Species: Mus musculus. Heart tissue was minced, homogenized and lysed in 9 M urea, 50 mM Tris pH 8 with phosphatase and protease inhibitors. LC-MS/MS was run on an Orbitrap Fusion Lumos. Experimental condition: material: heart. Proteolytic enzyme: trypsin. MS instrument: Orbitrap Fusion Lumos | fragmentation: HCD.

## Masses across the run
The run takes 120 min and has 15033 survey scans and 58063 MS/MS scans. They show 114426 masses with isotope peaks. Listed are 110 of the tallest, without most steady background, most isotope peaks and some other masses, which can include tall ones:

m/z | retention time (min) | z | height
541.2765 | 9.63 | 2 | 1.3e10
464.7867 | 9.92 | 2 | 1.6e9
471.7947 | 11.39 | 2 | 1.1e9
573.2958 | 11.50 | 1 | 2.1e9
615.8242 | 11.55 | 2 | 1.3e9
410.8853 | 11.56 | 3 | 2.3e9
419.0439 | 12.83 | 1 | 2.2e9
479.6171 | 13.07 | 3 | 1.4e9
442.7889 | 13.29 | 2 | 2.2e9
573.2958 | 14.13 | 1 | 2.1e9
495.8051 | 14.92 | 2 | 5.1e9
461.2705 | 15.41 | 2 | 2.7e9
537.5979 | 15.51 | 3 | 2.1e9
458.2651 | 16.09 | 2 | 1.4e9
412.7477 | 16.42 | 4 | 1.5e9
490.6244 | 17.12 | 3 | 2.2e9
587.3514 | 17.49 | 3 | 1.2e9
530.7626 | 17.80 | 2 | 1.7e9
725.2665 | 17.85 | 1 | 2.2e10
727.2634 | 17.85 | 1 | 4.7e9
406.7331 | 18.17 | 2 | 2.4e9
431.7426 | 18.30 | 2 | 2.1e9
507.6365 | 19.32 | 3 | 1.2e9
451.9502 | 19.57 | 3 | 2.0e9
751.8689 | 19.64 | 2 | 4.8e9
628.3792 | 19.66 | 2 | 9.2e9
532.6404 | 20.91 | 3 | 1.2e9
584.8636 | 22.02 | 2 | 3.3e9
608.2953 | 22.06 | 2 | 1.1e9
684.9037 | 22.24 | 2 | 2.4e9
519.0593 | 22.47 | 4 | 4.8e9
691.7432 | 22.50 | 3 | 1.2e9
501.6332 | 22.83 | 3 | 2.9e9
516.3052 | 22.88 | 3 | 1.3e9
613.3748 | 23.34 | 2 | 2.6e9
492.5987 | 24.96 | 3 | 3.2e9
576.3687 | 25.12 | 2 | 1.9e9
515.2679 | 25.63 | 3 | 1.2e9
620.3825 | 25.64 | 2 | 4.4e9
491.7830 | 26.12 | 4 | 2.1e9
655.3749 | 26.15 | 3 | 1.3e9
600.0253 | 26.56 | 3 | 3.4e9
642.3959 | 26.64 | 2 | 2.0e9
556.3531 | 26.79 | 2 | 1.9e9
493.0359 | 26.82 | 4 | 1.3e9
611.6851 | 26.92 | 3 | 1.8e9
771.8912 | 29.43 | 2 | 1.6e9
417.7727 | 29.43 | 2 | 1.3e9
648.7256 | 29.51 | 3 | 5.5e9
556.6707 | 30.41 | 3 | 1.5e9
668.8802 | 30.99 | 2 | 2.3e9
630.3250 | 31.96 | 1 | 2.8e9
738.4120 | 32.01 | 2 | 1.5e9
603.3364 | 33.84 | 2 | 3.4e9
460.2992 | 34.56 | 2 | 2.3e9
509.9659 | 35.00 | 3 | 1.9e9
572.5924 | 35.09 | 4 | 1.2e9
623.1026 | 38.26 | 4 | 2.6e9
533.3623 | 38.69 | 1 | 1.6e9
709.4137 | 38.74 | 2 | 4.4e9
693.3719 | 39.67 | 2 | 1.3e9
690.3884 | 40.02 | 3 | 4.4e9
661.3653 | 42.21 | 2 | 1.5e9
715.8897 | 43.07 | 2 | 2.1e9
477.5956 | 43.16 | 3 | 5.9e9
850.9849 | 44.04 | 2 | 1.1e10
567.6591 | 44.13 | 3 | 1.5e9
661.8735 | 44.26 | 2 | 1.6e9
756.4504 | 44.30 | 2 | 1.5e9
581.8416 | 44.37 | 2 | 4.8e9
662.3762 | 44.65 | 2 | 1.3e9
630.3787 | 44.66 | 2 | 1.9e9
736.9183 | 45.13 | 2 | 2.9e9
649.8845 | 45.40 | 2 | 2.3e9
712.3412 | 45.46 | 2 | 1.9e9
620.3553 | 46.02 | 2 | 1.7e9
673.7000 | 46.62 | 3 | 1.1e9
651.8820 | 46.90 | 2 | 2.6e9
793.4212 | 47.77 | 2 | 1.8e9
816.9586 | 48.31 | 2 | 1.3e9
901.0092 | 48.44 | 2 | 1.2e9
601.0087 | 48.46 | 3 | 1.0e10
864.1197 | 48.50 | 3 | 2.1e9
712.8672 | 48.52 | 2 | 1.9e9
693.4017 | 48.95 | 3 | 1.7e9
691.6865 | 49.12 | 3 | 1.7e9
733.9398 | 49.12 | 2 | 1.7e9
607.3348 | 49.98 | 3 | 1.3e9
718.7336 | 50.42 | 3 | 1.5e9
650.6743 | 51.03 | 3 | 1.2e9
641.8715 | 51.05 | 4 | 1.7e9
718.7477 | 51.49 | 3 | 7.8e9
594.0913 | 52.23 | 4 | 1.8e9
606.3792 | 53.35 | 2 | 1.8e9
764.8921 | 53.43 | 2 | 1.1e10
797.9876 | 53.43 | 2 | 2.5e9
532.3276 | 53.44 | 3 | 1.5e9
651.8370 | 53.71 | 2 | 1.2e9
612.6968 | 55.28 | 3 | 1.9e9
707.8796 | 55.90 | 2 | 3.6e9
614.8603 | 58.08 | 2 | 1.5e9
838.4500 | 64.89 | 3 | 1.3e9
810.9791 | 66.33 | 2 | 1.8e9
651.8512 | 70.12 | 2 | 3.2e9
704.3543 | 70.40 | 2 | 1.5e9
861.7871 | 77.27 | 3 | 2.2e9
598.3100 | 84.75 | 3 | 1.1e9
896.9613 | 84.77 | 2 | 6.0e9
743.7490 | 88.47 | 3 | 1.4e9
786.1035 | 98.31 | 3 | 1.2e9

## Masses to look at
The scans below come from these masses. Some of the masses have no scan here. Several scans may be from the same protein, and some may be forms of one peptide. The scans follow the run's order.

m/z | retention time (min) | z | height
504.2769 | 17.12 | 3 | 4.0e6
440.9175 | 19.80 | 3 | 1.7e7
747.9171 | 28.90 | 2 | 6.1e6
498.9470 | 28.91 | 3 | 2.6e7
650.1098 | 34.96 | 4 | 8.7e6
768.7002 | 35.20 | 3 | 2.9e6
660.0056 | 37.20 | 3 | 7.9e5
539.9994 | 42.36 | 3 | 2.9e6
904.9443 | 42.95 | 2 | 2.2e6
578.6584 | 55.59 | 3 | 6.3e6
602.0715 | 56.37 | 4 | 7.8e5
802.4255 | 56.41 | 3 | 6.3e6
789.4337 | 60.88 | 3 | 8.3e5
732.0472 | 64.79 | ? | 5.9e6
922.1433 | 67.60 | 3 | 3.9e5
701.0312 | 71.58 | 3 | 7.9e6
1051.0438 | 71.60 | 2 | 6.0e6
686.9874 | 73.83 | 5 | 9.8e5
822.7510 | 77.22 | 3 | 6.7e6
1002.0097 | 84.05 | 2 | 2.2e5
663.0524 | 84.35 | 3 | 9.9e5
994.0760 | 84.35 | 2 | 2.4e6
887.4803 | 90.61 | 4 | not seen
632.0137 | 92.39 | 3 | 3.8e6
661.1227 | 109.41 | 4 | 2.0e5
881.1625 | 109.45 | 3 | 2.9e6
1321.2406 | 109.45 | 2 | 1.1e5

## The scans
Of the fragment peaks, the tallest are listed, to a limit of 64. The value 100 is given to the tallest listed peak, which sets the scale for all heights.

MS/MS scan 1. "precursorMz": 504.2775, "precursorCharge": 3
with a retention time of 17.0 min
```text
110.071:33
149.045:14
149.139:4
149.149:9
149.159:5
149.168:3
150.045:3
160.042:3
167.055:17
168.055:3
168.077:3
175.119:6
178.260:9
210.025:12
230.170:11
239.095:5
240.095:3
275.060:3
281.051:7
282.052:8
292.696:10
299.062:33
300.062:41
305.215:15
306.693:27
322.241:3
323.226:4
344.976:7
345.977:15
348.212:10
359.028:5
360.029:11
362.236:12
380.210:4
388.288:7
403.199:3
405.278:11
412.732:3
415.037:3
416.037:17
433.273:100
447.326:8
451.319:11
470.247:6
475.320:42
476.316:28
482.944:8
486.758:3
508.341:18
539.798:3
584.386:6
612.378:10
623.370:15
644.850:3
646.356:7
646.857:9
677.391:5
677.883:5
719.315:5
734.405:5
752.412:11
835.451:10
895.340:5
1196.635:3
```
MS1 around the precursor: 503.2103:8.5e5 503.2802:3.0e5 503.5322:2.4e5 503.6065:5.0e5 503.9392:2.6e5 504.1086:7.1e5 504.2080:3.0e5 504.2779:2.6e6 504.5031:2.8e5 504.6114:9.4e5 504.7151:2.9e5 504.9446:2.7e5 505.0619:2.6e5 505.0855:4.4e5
Fragment annotation:
| m/z | ion |
|---|---|
| 451.319 | y1 |
| 508.341 | y2 |
| 623.370 | y3 |
| 752.412 | y4 |
| 362.236 | b1 |
| 475.320 | b2 |
| 612.378 | b3 |
| 306.693 | b3 2+ |
| 380.210 | b4 2+ |
| 734.405 | y4-H2O |
| 835.451 | y5-CH4SO |
| 447.326 | a2 |
| 584.386 | a3 |
| 482.944 | p-CH4SO 3+ |
| 110.071 | imm. H |
| 305.215 | tag ion |
Leading candidate: (tmtpro)-GLHM(ox)EDGK(tmtpro), confident, 99%
Source protein: Large ribosomal subunit protein uL3-like (Rpl3l, E9PWZ3)

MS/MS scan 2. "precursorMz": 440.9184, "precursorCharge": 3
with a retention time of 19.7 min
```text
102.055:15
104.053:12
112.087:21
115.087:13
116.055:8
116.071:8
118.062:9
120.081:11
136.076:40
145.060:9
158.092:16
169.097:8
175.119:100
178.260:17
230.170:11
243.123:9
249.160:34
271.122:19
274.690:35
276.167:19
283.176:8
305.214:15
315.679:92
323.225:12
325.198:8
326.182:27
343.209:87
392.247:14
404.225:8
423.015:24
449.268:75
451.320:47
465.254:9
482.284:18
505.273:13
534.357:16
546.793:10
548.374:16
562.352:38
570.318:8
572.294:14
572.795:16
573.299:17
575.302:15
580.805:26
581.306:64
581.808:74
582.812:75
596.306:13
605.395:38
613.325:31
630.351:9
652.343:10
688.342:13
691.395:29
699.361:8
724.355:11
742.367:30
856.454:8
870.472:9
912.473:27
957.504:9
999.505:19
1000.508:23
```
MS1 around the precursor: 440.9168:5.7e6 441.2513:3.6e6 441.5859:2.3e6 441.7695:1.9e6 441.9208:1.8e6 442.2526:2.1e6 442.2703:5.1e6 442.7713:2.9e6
Fragment annotation:
| m/z | ion |
|---|---|
| 175.119 | y1 |
| 343.209 | y3 |
| 630.351 | y5 |
| 315.679 | y5 2+ |
| 465.254 | y8 2+ |
| 392.247 | b1 |
| 449.268 | b2 |
| 562.352 | b3 |
| 691.395 | b4 |
| 158.092 | y1-NH3 |
| 325.198 | y3-H2O |
| 326.182 | y3-NH3 |
| 482.284 | y4-NH3 |
| 613.325 | y5-NH3 |
| 742.367 | y6-NH3 |
| 912.473 | y8-NH3 |
| 534.357 | a3 |
| 169.097 | internal PA |
| 102.055 | imm. E |
| 104.053 | imm. M |
| 112.087 | imm. R-NH3 |
| 305.214 | tag ion |
Leading candidate: (tmtpro)-SGLEMRPAR, confident, 99%
Source protein: Sorbin and SH3 domain-containing protein 1 (Sorbs1, Q62417)

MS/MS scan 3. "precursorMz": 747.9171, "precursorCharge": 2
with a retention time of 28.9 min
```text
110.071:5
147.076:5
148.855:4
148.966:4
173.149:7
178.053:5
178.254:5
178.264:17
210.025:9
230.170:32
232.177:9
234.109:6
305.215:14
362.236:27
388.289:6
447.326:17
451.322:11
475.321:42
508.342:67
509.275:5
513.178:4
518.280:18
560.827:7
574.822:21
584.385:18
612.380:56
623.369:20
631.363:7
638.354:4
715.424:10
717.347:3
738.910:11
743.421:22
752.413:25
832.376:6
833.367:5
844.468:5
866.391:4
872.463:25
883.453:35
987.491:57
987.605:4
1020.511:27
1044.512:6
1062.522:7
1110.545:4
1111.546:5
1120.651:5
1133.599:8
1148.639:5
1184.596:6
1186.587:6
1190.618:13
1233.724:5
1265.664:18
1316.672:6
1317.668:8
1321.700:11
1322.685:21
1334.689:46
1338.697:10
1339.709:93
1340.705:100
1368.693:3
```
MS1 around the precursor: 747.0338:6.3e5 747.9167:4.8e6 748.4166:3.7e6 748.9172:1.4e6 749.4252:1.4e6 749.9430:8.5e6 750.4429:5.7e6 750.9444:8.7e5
Relative to scan 1, this peptide measures about 15.99 Da lighter. The peaks in common include that scan's b1, b2, b3, y1, y2, y3 and y4.
Fragment annotation:
| m/z | ion |
|---|---|
| 451.322 | y1 |
| 508.342 | y2 |
| 623.369 | y3 |
| 752.413 | y4 |
| 883.453 | y5 |
| 1020.511 | y6 |
| 1133.599 | y7 |
| 362.236 | b1 |
| 475.321 | b2 |
| 612.380 | b3 |
| 743.421 | b4 |
| 872.463 | b5 |
| 987.491 | b6 |
| 1044.512 | b7 |
| 447.326 | a2 |
| 584.385 | a3 |
| 715.424 | a4 |
| 844.468 | a5 |
| 738.910 | p-H2O 2+ |
| 513.178 | internal HMED |
| 110.071 | imm. H |
| 305.215 | tag ion |
Leading candidate: (tmtpro)-GLHMEDGK(tmtpro), confident, 99%
Source protein: Large ribosomal subunit protein uL3-like (Rpl3l, E9PWZ3)

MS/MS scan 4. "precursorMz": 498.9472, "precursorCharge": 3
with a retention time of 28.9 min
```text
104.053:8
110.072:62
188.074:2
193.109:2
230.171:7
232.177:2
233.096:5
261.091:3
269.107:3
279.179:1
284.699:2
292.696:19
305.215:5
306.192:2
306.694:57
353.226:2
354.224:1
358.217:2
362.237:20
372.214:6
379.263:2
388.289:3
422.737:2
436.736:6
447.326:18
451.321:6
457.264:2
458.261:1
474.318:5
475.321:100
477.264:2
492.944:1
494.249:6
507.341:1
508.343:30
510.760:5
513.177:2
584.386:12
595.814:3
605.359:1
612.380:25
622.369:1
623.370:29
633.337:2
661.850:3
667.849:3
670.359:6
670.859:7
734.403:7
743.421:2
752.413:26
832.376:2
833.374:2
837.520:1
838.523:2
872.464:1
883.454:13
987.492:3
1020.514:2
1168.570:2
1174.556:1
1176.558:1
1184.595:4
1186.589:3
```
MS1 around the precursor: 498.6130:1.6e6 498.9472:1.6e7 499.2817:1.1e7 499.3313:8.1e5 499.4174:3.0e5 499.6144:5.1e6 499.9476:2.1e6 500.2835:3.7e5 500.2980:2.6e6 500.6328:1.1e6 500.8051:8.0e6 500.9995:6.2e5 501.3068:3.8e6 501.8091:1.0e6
The same neutral mass as scan 3, in a different charge state and at about the same time. The peaks in common include scan 3's b5, b6, y1, y2, y3, y4, y5 and y6.
Fragment annotation:
| m/z | ion |
|---|---|
| 451.321 | y1 |
| 508.343 | y2 |
| 623.370 | y3 |
| 752.413 | y4 |
| 883.454 | y5 |
| 1020.514 | y6 |
| 510.760 | y6 2+ |
| 362.237 | b1 |
| 475.321 | b2 |
| 612.380 | b3 |
| 306.694 | b3 2+ |
| 743.421 | b4 |
| 372.214 | b4 2+ |
| 872.464 | b5 |
| 436.736 | b5 2+ |
| 987.492 | b6 |
| 494.249 | b6 2+ |
| 605.359 | y3-H2O |
| 734.403 | y4-H2O |
| 447.326 | a2 |
| 584.386 | a3 |
| 492.944 | p-H2O 3+ |
| 233.096 | internal ME-CO |
| 261.091 | internal ME |
| 269.107 | internal HM |
| 513.177 | internal HMED |
| 104.053 | imm. M |
| 110.072 | imm. H |
| 305.215 | tag ion |
Leading candidate: (tmtpro)-GLHMEDGK(tmtpro), confident, 99%
Source protein: Large ribosomal subunit protein uL3-like (Rpl3l, E9PWZ3)

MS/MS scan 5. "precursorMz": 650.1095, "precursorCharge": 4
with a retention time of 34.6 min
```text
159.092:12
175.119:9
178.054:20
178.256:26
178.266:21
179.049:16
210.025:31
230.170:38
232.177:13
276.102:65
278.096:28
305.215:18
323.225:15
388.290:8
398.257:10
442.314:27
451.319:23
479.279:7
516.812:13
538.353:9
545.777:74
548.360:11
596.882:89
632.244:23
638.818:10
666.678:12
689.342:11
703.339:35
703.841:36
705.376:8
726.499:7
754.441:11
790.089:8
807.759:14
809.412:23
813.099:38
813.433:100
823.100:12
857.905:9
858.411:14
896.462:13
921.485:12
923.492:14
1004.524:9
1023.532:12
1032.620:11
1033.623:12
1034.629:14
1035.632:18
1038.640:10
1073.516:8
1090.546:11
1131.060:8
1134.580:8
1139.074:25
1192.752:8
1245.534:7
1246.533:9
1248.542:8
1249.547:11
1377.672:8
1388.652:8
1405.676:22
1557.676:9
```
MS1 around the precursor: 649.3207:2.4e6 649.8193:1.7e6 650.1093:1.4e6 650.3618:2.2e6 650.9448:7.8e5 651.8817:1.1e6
Fragment annotation:
| m/z | ion |
|---|---|
| 451.319 | y1 |
| 442.314 | y2 2+ |
| 548.360 | y4 2+ |
| 1192.752 | y5 |
| 596.882 | y5 2+ |
| 398.257 | y5 3+ |
| 754.441 | y7 2+ |
| 479.279 | b2 |
| 705.376 | b4 |
| 1090.546 | b7 |
| 545.777 | b7 2+ |
| 638.818 | b8 2+ |
| 1405.676 | b9 |
| 703.339 | b9 2+ |
| 857.905 | b12 2+ |
| 1073.516 | b7-NH3 |
| 1388.652 | b9-NH3 |
| 1377.672 | a9 |
| 159.092 | imm. W |
| 305.215 | tag ion |
| 703.841 | b9 2+ iso1 |
| 858.411 | b12 2+ iso1 |
Leading candidate: (tmtpro)-SSPERNDWEPPDK(tmtpro)K(tmtpro), confident, 99%
Source protein: a variant or close relative of Sorbin and SH3 domain-containing protein 1 (Sorbs1, Q62417)

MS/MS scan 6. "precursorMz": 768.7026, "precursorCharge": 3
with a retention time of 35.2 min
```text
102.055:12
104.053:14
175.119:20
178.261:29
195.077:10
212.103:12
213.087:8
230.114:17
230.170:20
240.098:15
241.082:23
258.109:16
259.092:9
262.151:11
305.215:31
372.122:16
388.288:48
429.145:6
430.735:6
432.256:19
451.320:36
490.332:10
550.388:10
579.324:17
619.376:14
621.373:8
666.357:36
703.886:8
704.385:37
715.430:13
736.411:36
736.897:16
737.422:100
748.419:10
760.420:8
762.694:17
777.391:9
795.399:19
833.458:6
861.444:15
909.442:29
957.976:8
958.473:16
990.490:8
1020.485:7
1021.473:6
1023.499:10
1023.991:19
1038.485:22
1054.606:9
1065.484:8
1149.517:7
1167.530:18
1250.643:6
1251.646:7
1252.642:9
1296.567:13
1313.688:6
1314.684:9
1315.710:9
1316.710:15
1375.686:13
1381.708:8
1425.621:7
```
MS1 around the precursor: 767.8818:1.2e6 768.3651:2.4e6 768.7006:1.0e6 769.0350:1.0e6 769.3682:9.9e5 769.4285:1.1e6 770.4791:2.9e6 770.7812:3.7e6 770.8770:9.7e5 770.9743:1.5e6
Fragment annotation: none made
Leading candidate: no confident match

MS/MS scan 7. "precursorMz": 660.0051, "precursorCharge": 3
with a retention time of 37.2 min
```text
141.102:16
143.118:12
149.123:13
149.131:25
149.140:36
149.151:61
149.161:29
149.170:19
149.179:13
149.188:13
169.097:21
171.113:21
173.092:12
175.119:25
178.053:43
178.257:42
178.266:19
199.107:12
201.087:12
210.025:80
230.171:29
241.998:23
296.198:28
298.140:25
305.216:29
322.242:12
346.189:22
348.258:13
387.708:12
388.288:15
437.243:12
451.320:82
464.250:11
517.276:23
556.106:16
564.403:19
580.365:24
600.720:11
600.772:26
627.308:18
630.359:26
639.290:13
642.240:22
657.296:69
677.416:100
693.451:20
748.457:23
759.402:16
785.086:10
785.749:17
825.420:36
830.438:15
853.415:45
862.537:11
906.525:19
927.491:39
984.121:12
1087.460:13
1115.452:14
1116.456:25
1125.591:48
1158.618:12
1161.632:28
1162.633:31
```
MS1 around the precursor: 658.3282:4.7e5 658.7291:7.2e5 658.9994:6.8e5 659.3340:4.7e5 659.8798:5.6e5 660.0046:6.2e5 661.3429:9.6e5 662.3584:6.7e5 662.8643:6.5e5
Fragment annotation:
| m/z | ion |
|---|---|
| 175.119 | y1 |
| 517.276 | y5 |
| 630.359 | y6 |
| 759.402 | y7 |
| 830.438 | y8 |
| 927.491 | y9 |
| 464.250 | y9 2+ |
| 1125.591 | y11 |
| 657.296 | b6 |
| 853.415 | b8 |
| 825.420 | b16 2+ |
| 639.290 | b6-H2O |
| 298.140 | internal PAE |
Leading candidate: RAGEQDPVPTPAELTSPGR, confident, 99%
Source protein: Sorbin and SH3 domain-containing protein 1 (Sorbs1, Q62417)

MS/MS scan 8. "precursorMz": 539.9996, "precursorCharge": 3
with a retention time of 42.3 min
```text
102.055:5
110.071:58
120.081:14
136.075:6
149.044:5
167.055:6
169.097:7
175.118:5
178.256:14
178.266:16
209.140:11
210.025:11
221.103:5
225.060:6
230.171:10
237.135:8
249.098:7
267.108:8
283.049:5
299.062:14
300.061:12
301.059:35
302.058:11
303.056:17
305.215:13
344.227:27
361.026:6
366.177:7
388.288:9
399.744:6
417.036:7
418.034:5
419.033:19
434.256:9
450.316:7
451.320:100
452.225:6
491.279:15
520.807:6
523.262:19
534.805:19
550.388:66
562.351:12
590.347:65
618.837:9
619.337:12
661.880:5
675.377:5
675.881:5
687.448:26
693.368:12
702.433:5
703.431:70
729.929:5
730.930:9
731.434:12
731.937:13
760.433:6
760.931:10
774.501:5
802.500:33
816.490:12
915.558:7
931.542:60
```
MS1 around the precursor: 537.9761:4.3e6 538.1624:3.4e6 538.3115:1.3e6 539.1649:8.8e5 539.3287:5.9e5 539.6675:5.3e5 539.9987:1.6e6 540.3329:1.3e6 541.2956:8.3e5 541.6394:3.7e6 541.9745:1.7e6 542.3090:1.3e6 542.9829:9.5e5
Fragment annotation:
| m/z | ion |
|---|---|
| 451.320 | y1 |
| 550.388 | y2 |
| 687.448 | y3 |
| 344.227 | y3 2+ |
| 816.490 | y4 |
| 915.558 | y5 |
| 434.256 | b1 |
| 491.279 | b2 |
| 590.347 | b3 |
| 703.431 | b4 |
| 802.500 | b5 |
| 931.542 | b6 |
| 534.805 | b7 2+ |
| 399.744 | y4-H2O 2+ |
| 562.351 | a3 |
| 774.501 | a5 |
| 209.140 | internal HV-CO |
| 237.135 | internal HV |
| 249.098 | internal EH-H2O |
| 267.108 | internal EH |
| 366.177 | internal VEH |
| 102.055 | imm. E |
| 110.071 | imm. H |
| 305.215 | tag ion |
Leading candidate: (tmtpro)-EGVLVEHVK(tmtpro), confident, 99%
Source protein: Bis(5'-adenosyl)-triphosphatase enpp4 (Enpp4, Q8BTJ4)

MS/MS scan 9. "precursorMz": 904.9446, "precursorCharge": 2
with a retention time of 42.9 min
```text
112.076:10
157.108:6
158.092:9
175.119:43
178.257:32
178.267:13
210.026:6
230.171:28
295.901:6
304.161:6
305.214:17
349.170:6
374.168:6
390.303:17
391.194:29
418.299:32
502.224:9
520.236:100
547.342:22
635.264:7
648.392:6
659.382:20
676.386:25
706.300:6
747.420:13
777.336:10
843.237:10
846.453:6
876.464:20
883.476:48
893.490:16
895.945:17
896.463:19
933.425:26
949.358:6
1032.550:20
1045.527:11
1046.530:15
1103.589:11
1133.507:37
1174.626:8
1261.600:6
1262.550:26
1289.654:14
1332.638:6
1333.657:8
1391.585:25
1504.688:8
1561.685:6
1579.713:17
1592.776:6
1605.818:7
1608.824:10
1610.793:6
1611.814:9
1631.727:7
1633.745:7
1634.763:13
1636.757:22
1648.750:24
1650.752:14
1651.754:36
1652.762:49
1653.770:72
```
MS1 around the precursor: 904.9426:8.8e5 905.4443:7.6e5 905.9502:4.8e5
Fragment annotation:
| m/z | ion |
|---|---|
| 175.119 | y1 |
| 1133.507 | y11 |
| 1262.550 | y12 |
| 1391.585 | y13 |
| 418.299 | b1 |
| 547.342 | b2 |
| 676.386 | b3 |
| 1634.763 | b13 |
| 157.108 | y1-H2O |
| 158.092 | y1-NH3 |
| 390.303 | a1 |
| 648.392 | a3 |
| 895.945 | p-H2O 2+ |
| 305.214 | tag ion |
Leading candidate: (tmtpro)-LEEEEEGSAPATSR, fairly confident, 90%
Source protein: Targeting protein for Xklp2 (Tpx2, A2APB8)

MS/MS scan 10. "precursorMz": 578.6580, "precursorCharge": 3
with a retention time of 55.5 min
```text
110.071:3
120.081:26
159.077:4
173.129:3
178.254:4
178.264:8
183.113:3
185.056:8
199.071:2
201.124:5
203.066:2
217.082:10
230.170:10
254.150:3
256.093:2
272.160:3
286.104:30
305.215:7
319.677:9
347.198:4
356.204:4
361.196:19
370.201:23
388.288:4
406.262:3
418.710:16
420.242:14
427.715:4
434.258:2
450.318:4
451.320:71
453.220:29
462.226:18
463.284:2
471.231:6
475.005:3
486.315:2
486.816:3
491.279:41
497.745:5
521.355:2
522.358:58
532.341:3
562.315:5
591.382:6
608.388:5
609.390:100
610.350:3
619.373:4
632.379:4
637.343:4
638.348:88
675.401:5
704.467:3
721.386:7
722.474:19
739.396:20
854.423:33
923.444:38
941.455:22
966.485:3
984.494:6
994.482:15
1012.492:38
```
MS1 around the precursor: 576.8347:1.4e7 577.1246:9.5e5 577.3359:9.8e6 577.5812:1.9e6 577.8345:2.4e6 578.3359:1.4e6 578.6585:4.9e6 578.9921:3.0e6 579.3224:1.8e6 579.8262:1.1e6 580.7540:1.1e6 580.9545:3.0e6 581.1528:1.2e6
Fragment annotation:
| m/z | ion |
|---|---|
| 451.320 | y1 |
| 522.358 | y2 |
| 609.390 | y3 |
| 722.474 | y4 |
| 420.242 | b1 |
| 491.279 | b2 |
| 638.348 | b3 |
| 739.396 | b4 |
| 854.423 | b5 |
| 941.455 | b6 |
| 1012.492 | b7 |
| 591.382 | y3-H2O |
| 704.467 | y4-H2O |
| 721.386 | b4-H2O |
| 923.444 | b6-H2O |
| 994.482 | b7-H2O |
| 463.284 | a2 |
| 610.350 | a3 |
| 984.494 | a7 |
| 159.077 | internal SA |
| 173.129 | internal LS-CO |
| 183.113 | internal LS-H2O |
| 185.056 | internal DS-H2O |
| 199.071 | internal TD-H2O |
| 201.124 | internal LS |
| 203.066 | internal DS |
| 217.082 | internal TD |
| 254.150 | internal SAL-H2O |
| 272.160 | internal SAL |
| 120.081 | imm. F |
| 305.215 | tag ion |
Leading candidate: (tmtpro)-DAFTDSALSAK(tmtpro), confident, 99%
Source protein: Ataxin-2 (Atxn2, O70305)

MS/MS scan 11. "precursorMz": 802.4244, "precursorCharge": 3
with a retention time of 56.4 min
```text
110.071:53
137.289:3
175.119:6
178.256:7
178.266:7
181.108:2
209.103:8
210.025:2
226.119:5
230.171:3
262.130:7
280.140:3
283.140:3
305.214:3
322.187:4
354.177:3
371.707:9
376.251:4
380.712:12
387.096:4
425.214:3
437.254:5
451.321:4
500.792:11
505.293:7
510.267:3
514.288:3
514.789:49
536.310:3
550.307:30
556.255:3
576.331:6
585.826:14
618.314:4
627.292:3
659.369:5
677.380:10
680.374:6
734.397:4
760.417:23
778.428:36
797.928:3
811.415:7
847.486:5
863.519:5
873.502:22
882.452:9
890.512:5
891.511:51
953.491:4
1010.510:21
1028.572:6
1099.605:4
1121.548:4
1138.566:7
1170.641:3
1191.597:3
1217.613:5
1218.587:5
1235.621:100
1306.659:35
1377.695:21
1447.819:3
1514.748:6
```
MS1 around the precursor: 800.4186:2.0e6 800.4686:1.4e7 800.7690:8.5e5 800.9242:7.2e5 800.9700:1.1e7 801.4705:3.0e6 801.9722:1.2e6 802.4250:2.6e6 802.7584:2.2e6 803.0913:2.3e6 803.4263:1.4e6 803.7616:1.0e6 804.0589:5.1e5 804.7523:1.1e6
Fragment annotation:
| m/z | ion |
|---|---|
| 175.119 | y1 |
| 322.187 | y2 |
| 510.267 | y4 |
| 680.374 | y6 |
| 811.415 | y7 |
| 882.452 | y8 |
| 953.491 | y9 |
| 1010.510 | y10 |
| 1138.566 | y11 |
| 1235.621 | y12 |
| 618.314 | y12 2+ |
| 1306.659 | y13 |
| 1377.695 | y14 |
| 1514.748 | y15 |
| 376.251 | b1 |
| 505.293 | b2 |
| 576.331 | b3 |
| 677.380 | b4 |
| 778.428 | b5 |
| 891.511 | b6 |
| 1028.572 | b7 |
| 514.789 | b7 2+ |
| 1099.605 | b8 |
| 550.307 | b8 2+ |
| 1170.641 | b9 |
| 585.826 | b9 2+ |
| 797.928 | b14 2+ |
| 1121.548 | y11-NH3 |
| 1217.613 | y12-H2O |
| 1218.587 | y12-NH3 |
| 659.369 | b4-H2O |
| 760.417 | b5-H2O |
| 873.502 | b6-H2O |
| 863.519 | a6 |
| 181.108 | internal HA-CO |
| 209.103 | internal HA |
| 226.119 | internal PQ |
| 280.140 | internal HAA |
| 283.140 | internal PQG |
| 354.177 | internal APQG |
| 425.214 | internal PQGAA |
| 556.255 | internal PQGAAM |
| 110.071 | imm. H |
| 305.214 | tag ion |
Leading candidate: (tmtpro)-AEATTLHAAPQGAAMAVSTFR, confident, 99%
Source protein: Complement component C8 gamma chain (C8g, Q8VCG4)

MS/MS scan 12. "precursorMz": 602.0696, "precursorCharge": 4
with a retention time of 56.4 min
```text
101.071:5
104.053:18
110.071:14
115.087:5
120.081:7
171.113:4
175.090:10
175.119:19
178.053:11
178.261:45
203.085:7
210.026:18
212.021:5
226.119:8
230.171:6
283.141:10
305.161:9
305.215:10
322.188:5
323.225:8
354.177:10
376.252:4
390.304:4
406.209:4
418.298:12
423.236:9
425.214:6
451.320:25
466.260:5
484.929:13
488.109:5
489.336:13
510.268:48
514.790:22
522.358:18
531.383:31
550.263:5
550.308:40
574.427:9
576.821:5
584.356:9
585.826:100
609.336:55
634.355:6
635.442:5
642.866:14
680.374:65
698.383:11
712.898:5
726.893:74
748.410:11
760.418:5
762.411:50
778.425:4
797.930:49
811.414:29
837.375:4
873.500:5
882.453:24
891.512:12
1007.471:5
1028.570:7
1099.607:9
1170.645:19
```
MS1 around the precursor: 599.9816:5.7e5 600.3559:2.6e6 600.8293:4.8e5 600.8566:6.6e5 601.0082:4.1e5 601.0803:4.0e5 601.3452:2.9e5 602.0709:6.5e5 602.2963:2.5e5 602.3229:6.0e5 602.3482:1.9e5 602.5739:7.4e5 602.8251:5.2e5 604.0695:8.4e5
Same neutral mass as scan 11, at another charge and at about the same time. The peaks in common include that scan's b9 2+, b14 2+, y1, y2, y4, y6, y7 and y8.
Fragment annotation:
| m/z | ion |
|---|---|
| 175.119 | y1 |
| 322.188 | y2 |
| 423.236 | y3 |
| 510.268 | y4 |
| 609.336 | y5 |
| 680.374 | y6 |
| 811.414 | y7 |
| 406.209 | y7 2+ |
| 882.453 | y8 |
| 376.252 | b1 |
| 778.425 | b5 |
| 891.512 | b6 |
| 1028.570 | b7 |
| 514.790 | b7 2+ |
| 1099.607 | b8 |
| 550.308 | b8 2+ |
| 1170.645 | b9 |
| 585.826 | b9 2+ |
| 634.355 | b10 2+ |
| 698.383 | b11 2+ |
| 726.893 | b12 2+ |
| 762.411 | b13 2+ |
| 797.930 | b14 2+ |
| 305.161 | y2-NH3 |
| 760.418 | b5-H2O |
| 873.500 | b6-H2O |
| 576.821 | b9-H2O 2+ |
| 171.113 | internal AV |
| 175.090 | internal AM-CO |
| 203.085 | internal AM |
| 226.119 | internal PQ |
| 283.141 | internal PQG |
| 354.177 | internal APQG |
| 425.214 | internal PQGAA |
| 101.071 | imm. Q |
| 104.053 | imm. M |
| 110.071 | imm. H |
| 120.081 | imm. F |
| 305.215 | tag ion |
Leading candidate: (tmtpro)-AEATTLHAAPQGAAMAVSTFR, confident, 99%
Source protein: Complement component C8 gamma chain (C8g, Q8VCG4)

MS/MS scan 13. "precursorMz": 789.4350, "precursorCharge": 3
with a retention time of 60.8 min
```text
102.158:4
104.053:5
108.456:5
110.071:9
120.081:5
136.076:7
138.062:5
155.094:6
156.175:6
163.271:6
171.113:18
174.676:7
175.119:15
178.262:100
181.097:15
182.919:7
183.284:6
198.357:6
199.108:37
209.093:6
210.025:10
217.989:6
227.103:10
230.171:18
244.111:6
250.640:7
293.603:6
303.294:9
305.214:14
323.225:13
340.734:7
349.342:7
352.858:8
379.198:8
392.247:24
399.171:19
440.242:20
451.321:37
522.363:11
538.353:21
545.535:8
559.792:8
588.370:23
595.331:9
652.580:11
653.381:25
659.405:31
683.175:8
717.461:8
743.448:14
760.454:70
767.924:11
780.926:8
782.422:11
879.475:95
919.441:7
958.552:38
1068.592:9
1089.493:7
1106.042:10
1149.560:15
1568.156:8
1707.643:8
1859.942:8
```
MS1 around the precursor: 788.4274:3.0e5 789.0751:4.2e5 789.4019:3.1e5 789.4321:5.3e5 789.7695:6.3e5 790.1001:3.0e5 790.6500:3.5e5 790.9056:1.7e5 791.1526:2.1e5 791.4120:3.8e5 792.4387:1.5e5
Fragment annotation:
| m/z | ion |
|---|---|
| 451.321 | y1 |
| 538.353 | y2 |
| 653.381 | y3 |
| 782.422 | y4 |
| 879.475 | y5 |
| 440.242 | y5 2+ |
| 392.247 | b1 |
| 588.370 | b3 |
| 659.405 | b4 |
| 760.454 | b5 |
| 958.552 | b7 |
| 171.113 | internal VA |
| 181.097 | internal TP-H2O |
| 199.108 | internal TP |
| 209.093 | internal PE-H2O |
| 227.103 | internal PE |
| 104.053 | imm. M |
| 305.214 | tag ion |
Leading candidate: (tmtpro)-SPVATPTPTMSLPEDSK(tmtpro), confident, 99%
Source protein: Lipopolysaccharide-binding protein (Lbp, Q61805)

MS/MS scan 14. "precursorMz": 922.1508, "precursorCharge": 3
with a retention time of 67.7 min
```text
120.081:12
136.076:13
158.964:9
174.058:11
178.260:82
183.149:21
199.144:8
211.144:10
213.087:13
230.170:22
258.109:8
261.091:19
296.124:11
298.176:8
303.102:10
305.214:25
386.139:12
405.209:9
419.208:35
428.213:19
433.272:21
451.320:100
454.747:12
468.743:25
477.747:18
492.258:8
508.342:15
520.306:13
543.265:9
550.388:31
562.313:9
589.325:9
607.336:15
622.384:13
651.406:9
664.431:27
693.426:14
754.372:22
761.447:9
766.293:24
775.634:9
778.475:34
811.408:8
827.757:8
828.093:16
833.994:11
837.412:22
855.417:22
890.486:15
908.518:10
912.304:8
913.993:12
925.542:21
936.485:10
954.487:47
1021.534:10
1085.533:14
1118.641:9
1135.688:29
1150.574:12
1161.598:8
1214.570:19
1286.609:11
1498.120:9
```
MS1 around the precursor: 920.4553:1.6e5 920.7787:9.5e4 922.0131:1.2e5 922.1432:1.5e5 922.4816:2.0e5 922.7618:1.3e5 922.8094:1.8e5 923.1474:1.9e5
Fragment annotation:
| m/z | ion |
|---|---|
| 451.320 | y1 |
| 550.388 | y2 |
| 664.431 | y3 |
| 778.475 | y4 |
| 925.542 | y5 |
| 1135.688 | y7 |
| 433.272 | b1 |
| 520.306 | b2 |
| 607.336 | b3 |
| 754.372 | b4 |
| 855.417 | b5 |
| 954.487 | b6 |
| 1085.533 | b7 |
| 1214.570 | b8 |
| 761.447 | y4-NH3 |
| 908.518 | y5-NH3 |
| 1118.641 | y7-NH3 |
| 589.325 | b3-H2O |
| 837.412 | b5-H2O |
| 890.486 | b6-CH4SO |
| 936.485 | b6-H2O |
| 1021.534 | b7-CH4SO |
| 1150.574 | b8-CH4SO |
| 183.149 | internal PL-CO |
| 211.144 | internal PL |
| 258.109 | internal QE |
| 261.091 | internal ME |
| 298.176 | internal SPL |
| 120.081 | imm. F |
| 305.214 | tag ion |
Leading candidate: (tmtpro)-QSSM(ox)TVMEAQESPLFNNVK(tmtpro), fairly confident, 90%
Source protein: Vacuolar protein-sorting-associated protein 25 (Vps25, Q9CQ80)

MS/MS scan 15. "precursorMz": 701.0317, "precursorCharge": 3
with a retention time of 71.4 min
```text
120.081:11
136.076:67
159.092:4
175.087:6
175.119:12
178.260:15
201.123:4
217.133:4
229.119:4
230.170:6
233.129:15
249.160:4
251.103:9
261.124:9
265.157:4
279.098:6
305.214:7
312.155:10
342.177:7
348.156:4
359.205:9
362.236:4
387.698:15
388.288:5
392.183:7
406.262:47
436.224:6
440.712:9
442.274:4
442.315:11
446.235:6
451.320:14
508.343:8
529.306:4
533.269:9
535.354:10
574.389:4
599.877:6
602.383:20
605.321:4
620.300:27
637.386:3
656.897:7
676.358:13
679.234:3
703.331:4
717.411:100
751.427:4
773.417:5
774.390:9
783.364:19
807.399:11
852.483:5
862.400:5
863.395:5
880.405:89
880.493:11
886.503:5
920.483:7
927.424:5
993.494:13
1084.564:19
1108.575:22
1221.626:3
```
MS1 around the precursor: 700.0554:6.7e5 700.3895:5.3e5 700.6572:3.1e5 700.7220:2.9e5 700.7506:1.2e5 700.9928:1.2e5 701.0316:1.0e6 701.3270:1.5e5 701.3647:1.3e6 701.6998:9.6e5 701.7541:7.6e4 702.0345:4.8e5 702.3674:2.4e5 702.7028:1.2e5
Fragment annotation:
| m/z | ion |
|---|---|
| 175.119 | y1 |
| 359.205 | y3 |
| 446.235 | y4 |
| 533.269 | y5 |
| 620.300 | y6 |
| 783.364 | y7 |
| 392.183 | y7 2+ |
| 440.712 | y8 2+ |
| 993.494 | y9 |
| 406.262 | b1 |
| 602.383 | b3 |
| 717.411 | b4 |
| 1108.575 | b7 |
| 342.177 | y3-NH3 |
| 862.400 | y8-H2O |
| 863.395 | y8-NH3 |
| 574.389 | a3 |
| 201.123 | internal ID-CO |
| 229.119 | internal ID |
| 233.129 | internal PY-CO |
| 251.103 | internal YS |
| 261.124 | internal PY |
| 279.098 | internal DY |
| 312.155 | internal PVD |
| 348.156 | internal PYS |
| 703.331 | internal PVDYID |
| 136.076 | imm. Y |
| 305.214 | tag ion |
Leading candidate: (tmtpro)-TPVDYIDLPYSSSPSR, confident, 99%
Source protein: Sorbin and SH3 domain-containing protein 1 (Sorbs1, Q62417)

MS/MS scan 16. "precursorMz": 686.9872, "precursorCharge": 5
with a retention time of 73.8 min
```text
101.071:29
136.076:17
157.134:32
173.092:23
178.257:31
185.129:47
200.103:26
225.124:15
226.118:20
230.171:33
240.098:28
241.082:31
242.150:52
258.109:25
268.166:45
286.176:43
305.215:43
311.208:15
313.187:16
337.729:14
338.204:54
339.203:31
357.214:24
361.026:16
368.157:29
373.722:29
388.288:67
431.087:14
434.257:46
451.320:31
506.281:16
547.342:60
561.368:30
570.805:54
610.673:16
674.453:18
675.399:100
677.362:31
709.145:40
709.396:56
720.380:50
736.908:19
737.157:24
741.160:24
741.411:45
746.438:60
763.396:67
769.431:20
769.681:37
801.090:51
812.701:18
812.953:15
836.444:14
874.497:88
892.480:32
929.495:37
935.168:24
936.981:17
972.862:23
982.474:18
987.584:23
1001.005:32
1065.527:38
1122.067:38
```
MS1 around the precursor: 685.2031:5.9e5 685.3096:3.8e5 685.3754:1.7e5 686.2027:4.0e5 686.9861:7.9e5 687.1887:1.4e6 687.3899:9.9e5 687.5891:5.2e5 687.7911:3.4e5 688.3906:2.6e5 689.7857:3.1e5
Fragment annotation:
| m/z | ion |
|---|---|
| 451.320 | y1 |
| 675.399 | b3 |
| 746.438 | b4 |
| 874.497 | b5 |
| 987.584 | b6 |
| 286.176 | y2-NH3 2+ |
| 101.071 | imm. Q |
| 305.215 | tag ion |
Leading candidate: (tmtpro)-QLEAQLHTFAETMLQK(tmtpro)DHLHK(tmtpro), leaning, 75%; else another sequence or form, doubtful, 25%
Source protein: Coiled-coil domain-containing protein 150 (Ccdc150, Q8CDI7), if the peptide is right

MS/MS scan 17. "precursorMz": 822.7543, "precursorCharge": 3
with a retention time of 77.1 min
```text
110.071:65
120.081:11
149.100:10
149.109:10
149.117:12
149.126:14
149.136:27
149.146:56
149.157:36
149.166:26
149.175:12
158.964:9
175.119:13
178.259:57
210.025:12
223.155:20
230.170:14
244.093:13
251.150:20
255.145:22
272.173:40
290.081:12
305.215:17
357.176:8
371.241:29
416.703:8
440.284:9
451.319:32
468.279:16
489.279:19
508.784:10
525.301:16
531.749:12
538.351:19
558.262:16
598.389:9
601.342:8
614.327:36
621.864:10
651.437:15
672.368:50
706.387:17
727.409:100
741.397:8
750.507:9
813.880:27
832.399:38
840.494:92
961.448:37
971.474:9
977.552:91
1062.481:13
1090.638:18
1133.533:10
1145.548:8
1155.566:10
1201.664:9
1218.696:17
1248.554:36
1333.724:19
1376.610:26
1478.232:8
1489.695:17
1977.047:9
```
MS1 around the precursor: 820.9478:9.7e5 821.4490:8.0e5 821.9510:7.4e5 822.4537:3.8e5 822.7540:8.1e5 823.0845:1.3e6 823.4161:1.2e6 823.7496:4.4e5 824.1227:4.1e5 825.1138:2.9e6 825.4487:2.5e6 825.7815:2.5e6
Fragment annotation:
| m/z | ion |
|---|---|
| 175.119 | y1 |
| 272.173 | y2 |
| 371.241 | y3 |
| 614.327 | y5 |
| 727.409 | y6 |
| 840.494 | y7 |
| 977.552 | y8 |
| 489.279 | y8 2+ |
| 1090.638 | y9 |
| 1218.696 | y10 |
| 1333.724 | y11 |
| 971.474 | y16 2+ |
| 468.279 | b1 |
| 525.301 | b2 |
| 672.368 | b3 |
| 832.399 | b4 |
| 961.448 | b5 |
| 1062.481 | b6 |
| 1133.533 | b7 |
| 1248.554 | b8 |
| 1376.610 | b9 |
| 1489.695 | b10 |
| 813.880 | b11 2+ |
| 255.145 | y2-NH3 |
| 1201.664 | y10-NH3 |
| 601.342 | y10-NH3 2+ |
| 440.284 | a1 |
| 223.155 | internal LH-CO |
| 244.093 | internal DQ |
| 251.150 | internal LH |
| 290.081 | internal C(cam)E |
| 357.176 | internal DQL |
| 110.071 | imm. H |
| 120.081 | imm. F |
| 305.215 | tag ion |
Leading candidate: (tmtpro)-YGFC(cam)ETADQLHILNEVPR, confident, 99%
Source protein: Complement component C8 gamma chain (C8g, Q8VCG4)

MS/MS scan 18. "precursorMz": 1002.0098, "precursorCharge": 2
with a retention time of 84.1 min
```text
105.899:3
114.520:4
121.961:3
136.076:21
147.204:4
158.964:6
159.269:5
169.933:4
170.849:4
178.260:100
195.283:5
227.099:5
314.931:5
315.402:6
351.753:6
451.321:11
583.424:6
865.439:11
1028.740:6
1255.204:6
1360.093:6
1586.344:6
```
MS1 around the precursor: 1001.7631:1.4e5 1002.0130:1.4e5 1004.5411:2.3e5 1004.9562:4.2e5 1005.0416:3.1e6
Fragment annotation: none made
Leading candidate: no reliable match

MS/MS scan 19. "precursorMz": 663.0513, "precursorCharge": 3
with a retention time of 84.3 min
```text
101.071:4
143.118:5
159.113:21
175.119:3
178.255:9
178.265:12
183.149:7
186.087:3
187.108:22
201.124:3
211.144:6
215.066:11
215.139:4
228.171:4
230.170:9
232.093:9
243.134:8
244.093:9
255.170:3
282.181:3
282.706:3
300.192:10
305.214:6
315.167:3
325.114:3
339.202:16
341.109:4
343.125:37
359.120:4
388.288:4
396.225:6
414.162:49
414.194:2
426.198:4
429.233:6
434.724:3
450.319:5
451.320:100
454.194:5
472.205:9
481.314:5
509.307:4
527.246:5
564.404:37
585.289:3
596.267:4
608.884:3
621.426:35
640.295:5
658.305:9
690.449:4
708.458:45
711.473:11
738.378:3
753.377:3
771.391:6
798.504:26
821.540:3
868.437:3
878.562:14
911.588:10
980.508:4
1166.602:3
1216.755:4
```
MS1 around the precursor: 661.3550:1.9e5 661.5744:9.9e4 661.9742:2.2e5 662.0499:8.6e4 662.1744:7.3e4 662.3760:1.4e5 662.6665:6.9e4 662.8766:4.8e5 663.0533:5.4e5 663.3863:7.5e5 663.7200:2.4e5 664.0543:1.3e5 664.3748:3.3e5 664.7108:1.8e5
Fragment annotation:
| m/z | ion |
|---|---|
| 451.320 | y1 |
| 564.404 | y2 |
| 282.706 | y2 2+ |
| 621.426 | y3 |
| 708.458 | y4 |
| 821.540 | y5 |
| 878.562 | y6 |
| 1216.755 | y9 |
| 608.884 | y9 2+ |
| 187.108 | b2 |
| 300.192 | b3 |
| 429.233 | b4 |
| 658.305 | b7 |
| 771.391 | b8 |
| 868.437 | b9 |
| 1166.602 | b12 |
| 690.449 | y4-H2O |
| 282.181 | b3-H2O |
| 640.295 | b7-H2O |
| 753.377 | b8-H2O |
| 159.113 | a2 |
| 183.149 | internal IP-CO |
| 186.087 | internal QG |
| 201.124 | internal LS |
| 211.144 | internal IP |
| 215.139 | internal LE-CO |
| 243.134 | internal LE |
| 244.093 | internal EGG |
| 315.167 | internal GLSG |
| 339.202 | internal PLQ |
| 359.120 | internal EGGD |
| 396.225 | internal PLQG |
| 509.307 | internal PLQGL |
| 101.071 | imm. Q |
| 305.214 | tag ion |
Leading candidate: SVLEGGDIPLQGLSGLK(tmtpro), confident, 99%
Source protein: Sorbin and SH3 domain-containing protein 1 (Sorbs1, Q62417)

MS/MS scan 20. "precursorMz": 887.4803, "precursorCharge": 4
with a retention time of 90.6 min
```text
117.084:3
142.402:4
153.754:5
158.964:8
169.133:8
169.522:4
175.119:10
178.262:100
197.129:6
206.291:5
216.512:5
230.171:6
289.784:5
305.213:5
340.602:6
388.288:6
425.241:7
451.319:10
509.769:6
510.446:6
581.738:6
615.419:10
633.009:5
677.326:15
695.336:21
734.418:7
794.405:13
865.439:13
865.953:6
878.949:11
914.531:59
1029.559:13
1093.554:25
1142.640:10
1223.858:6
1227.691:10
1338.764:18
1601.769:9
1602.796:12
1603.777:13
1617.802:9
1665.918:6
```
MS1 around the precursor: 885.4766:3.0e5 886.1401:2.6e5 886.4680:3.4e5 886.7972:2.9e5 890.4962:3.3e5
Fragment annotation:
| m/z | ion |
|---|---|
| 175.119 | y1 |
| 615.419 | y5 |
| 914.531 | y8 |
| 1029.559 | y9 |
| 1142.640 | y10 |
| 1338.764 | y12 |
| 1227.691 | y21 2+ |
| 695.336 | b4 |
| 794.405 | b5 |
| 865.439 | b6 |
| 1093.554 | b8 |
| 677.326 | b4-H2O |
| 169.133 | internal PV-CO |
| 197.129 | internal PV |
| 425.241 | internal PVLD |
| 305.213 | tag ion |
Leading candidate: (tmtpro)-DMGSVALDPEAGK(tmtpro)GNASPVLDPSDLILTR, fairly confident, 90%
Source protein: GPN-loop GTPase 1 (Gpn1, Q8VCE2)

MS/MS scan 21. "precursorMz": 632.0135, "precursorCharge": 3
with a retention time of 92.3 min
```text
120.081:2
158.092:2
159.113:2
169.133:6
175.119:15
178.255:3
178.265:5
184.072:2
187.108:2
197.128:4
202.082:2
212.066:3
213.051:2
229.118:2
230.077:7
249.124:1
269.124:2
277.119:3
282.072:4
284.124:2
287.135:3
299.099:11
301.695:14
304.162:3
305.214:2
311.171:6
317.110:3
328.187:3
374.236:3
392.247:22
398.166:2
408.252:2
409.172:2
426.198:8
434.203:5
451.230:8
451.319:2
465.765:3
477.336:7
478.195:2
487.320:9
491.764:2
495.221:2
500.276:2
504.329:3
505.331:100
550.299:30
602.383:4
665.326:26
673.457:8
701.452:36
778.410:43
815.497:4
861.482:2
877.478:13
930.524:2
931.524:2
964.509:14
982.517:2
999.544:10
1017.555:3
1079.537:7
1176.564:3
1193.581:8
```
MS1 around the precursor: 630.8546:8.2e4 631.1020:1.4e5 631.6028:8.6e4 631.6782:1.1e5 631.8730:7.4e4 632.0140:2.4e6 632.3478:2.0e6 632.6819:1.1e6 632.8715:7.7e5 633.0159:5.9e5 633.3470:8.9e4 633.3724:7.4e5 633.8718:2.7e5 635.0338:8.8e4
Fragment annotation:
| m/z | ion |
|---|---|
| 175.119 | y1 |
| 304.162 | y2 |
| 451.230 | y3 |
| 550.299 | y4 |
| 665.326 | y5 |
| 778.410 | y6 |
| 877.478 | y7 |
| 964.509 | y8 |
| 1079.537 | y9 |
| 1193.581 | y10 |
| 392.247 | b1 |
| 505.331 | b2 |
| 602.383 | b3 |
| 701.452 | b4 |
| 815.497 | b5 |
| 930.524 | b6 |
| 1017.555 | b7 |
| 158.092 | y1-NH3 |
| 287.135 | y2-NH3 |
| 434.203 | y3-NH3 |
| 1176.564 | y10-NH3 |
| 487.320 | b2-H2O |
| 999.544 | b7-H2O |
| 477.336 | a2 |
| 673.457 | a4 |
| 159.113 | internal SV-CO |
| 169.133 | internal PV-CO |
| 187.108 | internal SV |
| 197.128 | internal PV |
| 202.082 | internal ND-CO |
| 229.118 | internal LD |
| 230.077 | internal ND |
| 249.124 | internal FE-CO |
| 277.119 | internal FE |
| 299.099 | internal NDS-H2O |
| 311.171 | internal PVN |
| 317.110 | internal NDS |
| 328.187 | internal VLD |
| 426.198 | internal PVND |
| 120.081 | imm. F |
| 305.214 | tag ion |
| 931.524 | b6 iso1 |
Leading candidate: (tmtpro)-SLPVNDSVLDVFER, confident, 99%
Source protein: Complement component C8 gamma chain (C8g, Q8VCG4)

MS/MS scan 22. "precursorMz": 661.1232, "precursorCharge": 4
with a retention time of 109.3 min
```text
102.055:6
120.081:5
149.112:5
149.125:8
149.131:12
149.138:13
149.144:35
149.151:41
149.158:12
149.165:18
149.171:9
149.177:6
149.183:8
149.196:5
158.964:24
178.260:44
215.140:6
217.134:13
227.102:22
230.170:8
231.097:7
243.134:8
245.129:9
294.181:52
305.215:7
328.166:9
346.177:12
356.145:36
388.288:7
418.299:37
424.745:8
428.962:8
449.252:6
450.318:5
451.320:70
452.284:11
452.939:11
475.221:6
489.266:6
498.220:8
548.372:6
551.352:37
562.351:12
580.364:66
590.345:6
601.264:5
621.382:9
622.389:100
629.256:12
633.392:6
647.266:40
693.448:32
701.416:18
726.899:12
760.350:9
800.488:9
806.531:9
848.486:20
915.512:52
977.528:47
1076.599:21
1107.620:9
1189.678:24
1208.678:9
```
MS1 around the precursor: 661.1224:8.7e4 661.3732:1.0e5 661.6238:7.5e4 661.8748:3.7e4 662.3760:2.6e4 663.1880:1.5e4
Fragment annotation:
| m/z | ion |
|---|---|
| 451.320 | y1 |
| 580.364 | y2 |
| 693.448 | y3 |
| 806.531 | y4 |
| 1107.620 | y7 |
| 1208.678 | y8 |
| 726.899 | y10 2+ |
| 452.284 | b1 |
| 551.352 | b2 |
| 622.389 | b3 |
| 848.486 | b5 |
| 977.528 | b6 |
| 1076.599 | b7 |
| 1189.678 | b8 |
| 562.351 | y2-H2O |
| 215.140 | internal LE-CO |
| 217.134 | internal PF-CO |
| 227.102 | internal PE |
| 231.097 | internal TE |
| 243.134 | internal LE |
| 245.129 | internal PF |
| 328.166 | internal PFT-H2O |
| 346.177 | internal PFT |
| 356.145 | internal PEE |
| 475.221 | internal PFTE |
| 647.266 | internal PFTEGD |
| 102.055 | imm. E |
| 120.081 | imm. F |
| 305.215 | tag ion |
Leading candidate: (tmtpro)-FVAPEEVLPFTEGDILEK(tmtpro), confident, 99%
Source protein: Translation initiation factor eIF2B subunit beta (Eif2b2, Q99LD9)

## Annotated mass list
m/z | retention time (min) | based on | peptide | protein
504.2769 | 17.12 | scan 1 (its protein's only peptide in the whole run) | (tmtpro)-GLHM(ox)EDGK(tmtpro) | Rpl3l (rests on one peptide)
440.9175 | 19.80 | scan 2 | (tmtpro)-SGLEMRPAR | Sorbs1
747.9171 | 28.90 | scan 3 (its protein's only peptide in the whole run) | (tmtpro)-GLHMEDGK(tmtpro) | Rpl3l (rests on one peptide)
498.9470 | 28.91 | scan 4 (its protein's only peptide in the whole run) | (tmtpro)-GLHMEDGK(tmtpro) | Rpl3l (rests on one peptide)
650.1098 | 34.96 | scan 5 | (tmtpro)-SSPERNDWEPPDK(tmtpro)K(tmtpro) | a variant or close relative of Sorbs1
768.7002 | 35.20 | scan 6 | not assigned | -
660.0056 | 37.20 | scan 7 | RAGEQDPVPTPAELTSPGR | Sorbs1
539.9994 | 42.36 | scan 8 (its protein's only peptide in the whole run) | (tmtpro)-EGVLVEHVK(tmtpro) | Enpp4 (rests on one peptide)
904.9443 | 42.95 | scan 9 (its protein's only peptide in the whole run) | (tmtpro)-LEEEEEGSAPATSR | Tpx2 (rests on one peptide)
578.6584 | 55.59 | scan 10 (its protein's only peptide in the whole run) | (tmtpro)-DAFTDSALSAK(tmtpro) | Atxn2 (rests on one peptide)
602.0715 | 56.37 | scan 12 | (tmtpro)-AEATTLHAAPQGAAMAVSTFR | C8g
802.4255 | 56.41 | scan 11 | (tmtpro)-AEATTLHAAPQGAAMAVSTFR | C8g
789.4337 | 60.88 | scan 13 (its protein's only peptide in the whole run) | (tmtpro)-SPVATPTPTMSLPEDSK(tmtpro) | Lbp (rests on one peptide)
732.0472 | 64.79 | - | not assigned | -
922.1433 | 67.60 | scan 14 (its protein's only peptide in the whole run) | (tmtpro)-QSSM(ox)TVMEAQESPLFNNVK(tmtpro) | Vps25 (rests on one peptide)
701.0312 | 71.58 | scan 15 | (tmtpro)-TPVDYIDLPYSSSPSR | Sorbs1
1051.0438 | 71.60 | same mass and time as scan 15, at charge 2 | (tmtpro)-TPVDYIDLPYSSSPSR | Sorbs1
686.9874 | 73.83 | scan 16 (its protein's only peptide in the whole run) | (tmtpro)-QLEAQLHTFAETMLQK(tmtpro)DHLHK(tmtpro) (uncertain) | Ccdc150, if the peptide is right (rests on one peptide)
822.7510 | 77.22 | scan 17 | (tmtpro)-YGFC(cam)ETADQLHILNEVPR | C8g
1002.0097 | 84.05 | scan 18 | not assigned | -
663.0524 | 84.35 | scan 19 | SVLEGGDIPLQGLSGLK(tmtpro) | Sorbs1
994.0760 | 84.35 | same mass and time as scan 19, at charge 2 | SVLEGGDIPLQGLSGLK(tmtpro) | Sorbs1
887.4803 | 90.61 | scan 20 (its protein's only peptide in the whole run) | (tmtpro)-DMGSVALDPEAGK(tmtpro)GNASPVLDPSDLILTR | Gpn1 (rests on one peptide)
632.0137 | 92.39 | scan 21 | (tmtpro)-SLPVNDSVLDVFER | C8g
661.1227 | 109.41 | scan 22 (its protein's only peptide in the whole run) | (tmtpro)-FVAPEEVLPFTEGDILEK(tmtpro) | Eif2b2 (rests on one peptide)
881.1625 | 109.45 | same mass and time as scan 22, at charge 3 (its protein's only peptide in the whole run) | (tmtpro)-FVAPEEVLPFTEGDILEK(tmtpro) | Eif2b2 (rests on one peptide)
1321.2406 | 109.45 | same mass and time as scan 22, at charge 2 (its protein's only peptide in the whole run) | (tmtpro)-FVAPEEVLPFTEGDILEK(tmtpro) | Eif2b2 (rests on one peptide)

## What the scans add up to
- Scans 2, 5, 7, 15 and 19: 5 peptides of Sorbin and SH3 domain-containing protein 1 (Sorbs1, Q62417) or of its close relatives.
- Scans 11, 12, 17 and 21: 3 peptides of Complement component C8 gamma chain (C8g, Q8VCG4). These scans cover residues 70-90, 154-167 and 185-202 of its 202 residues.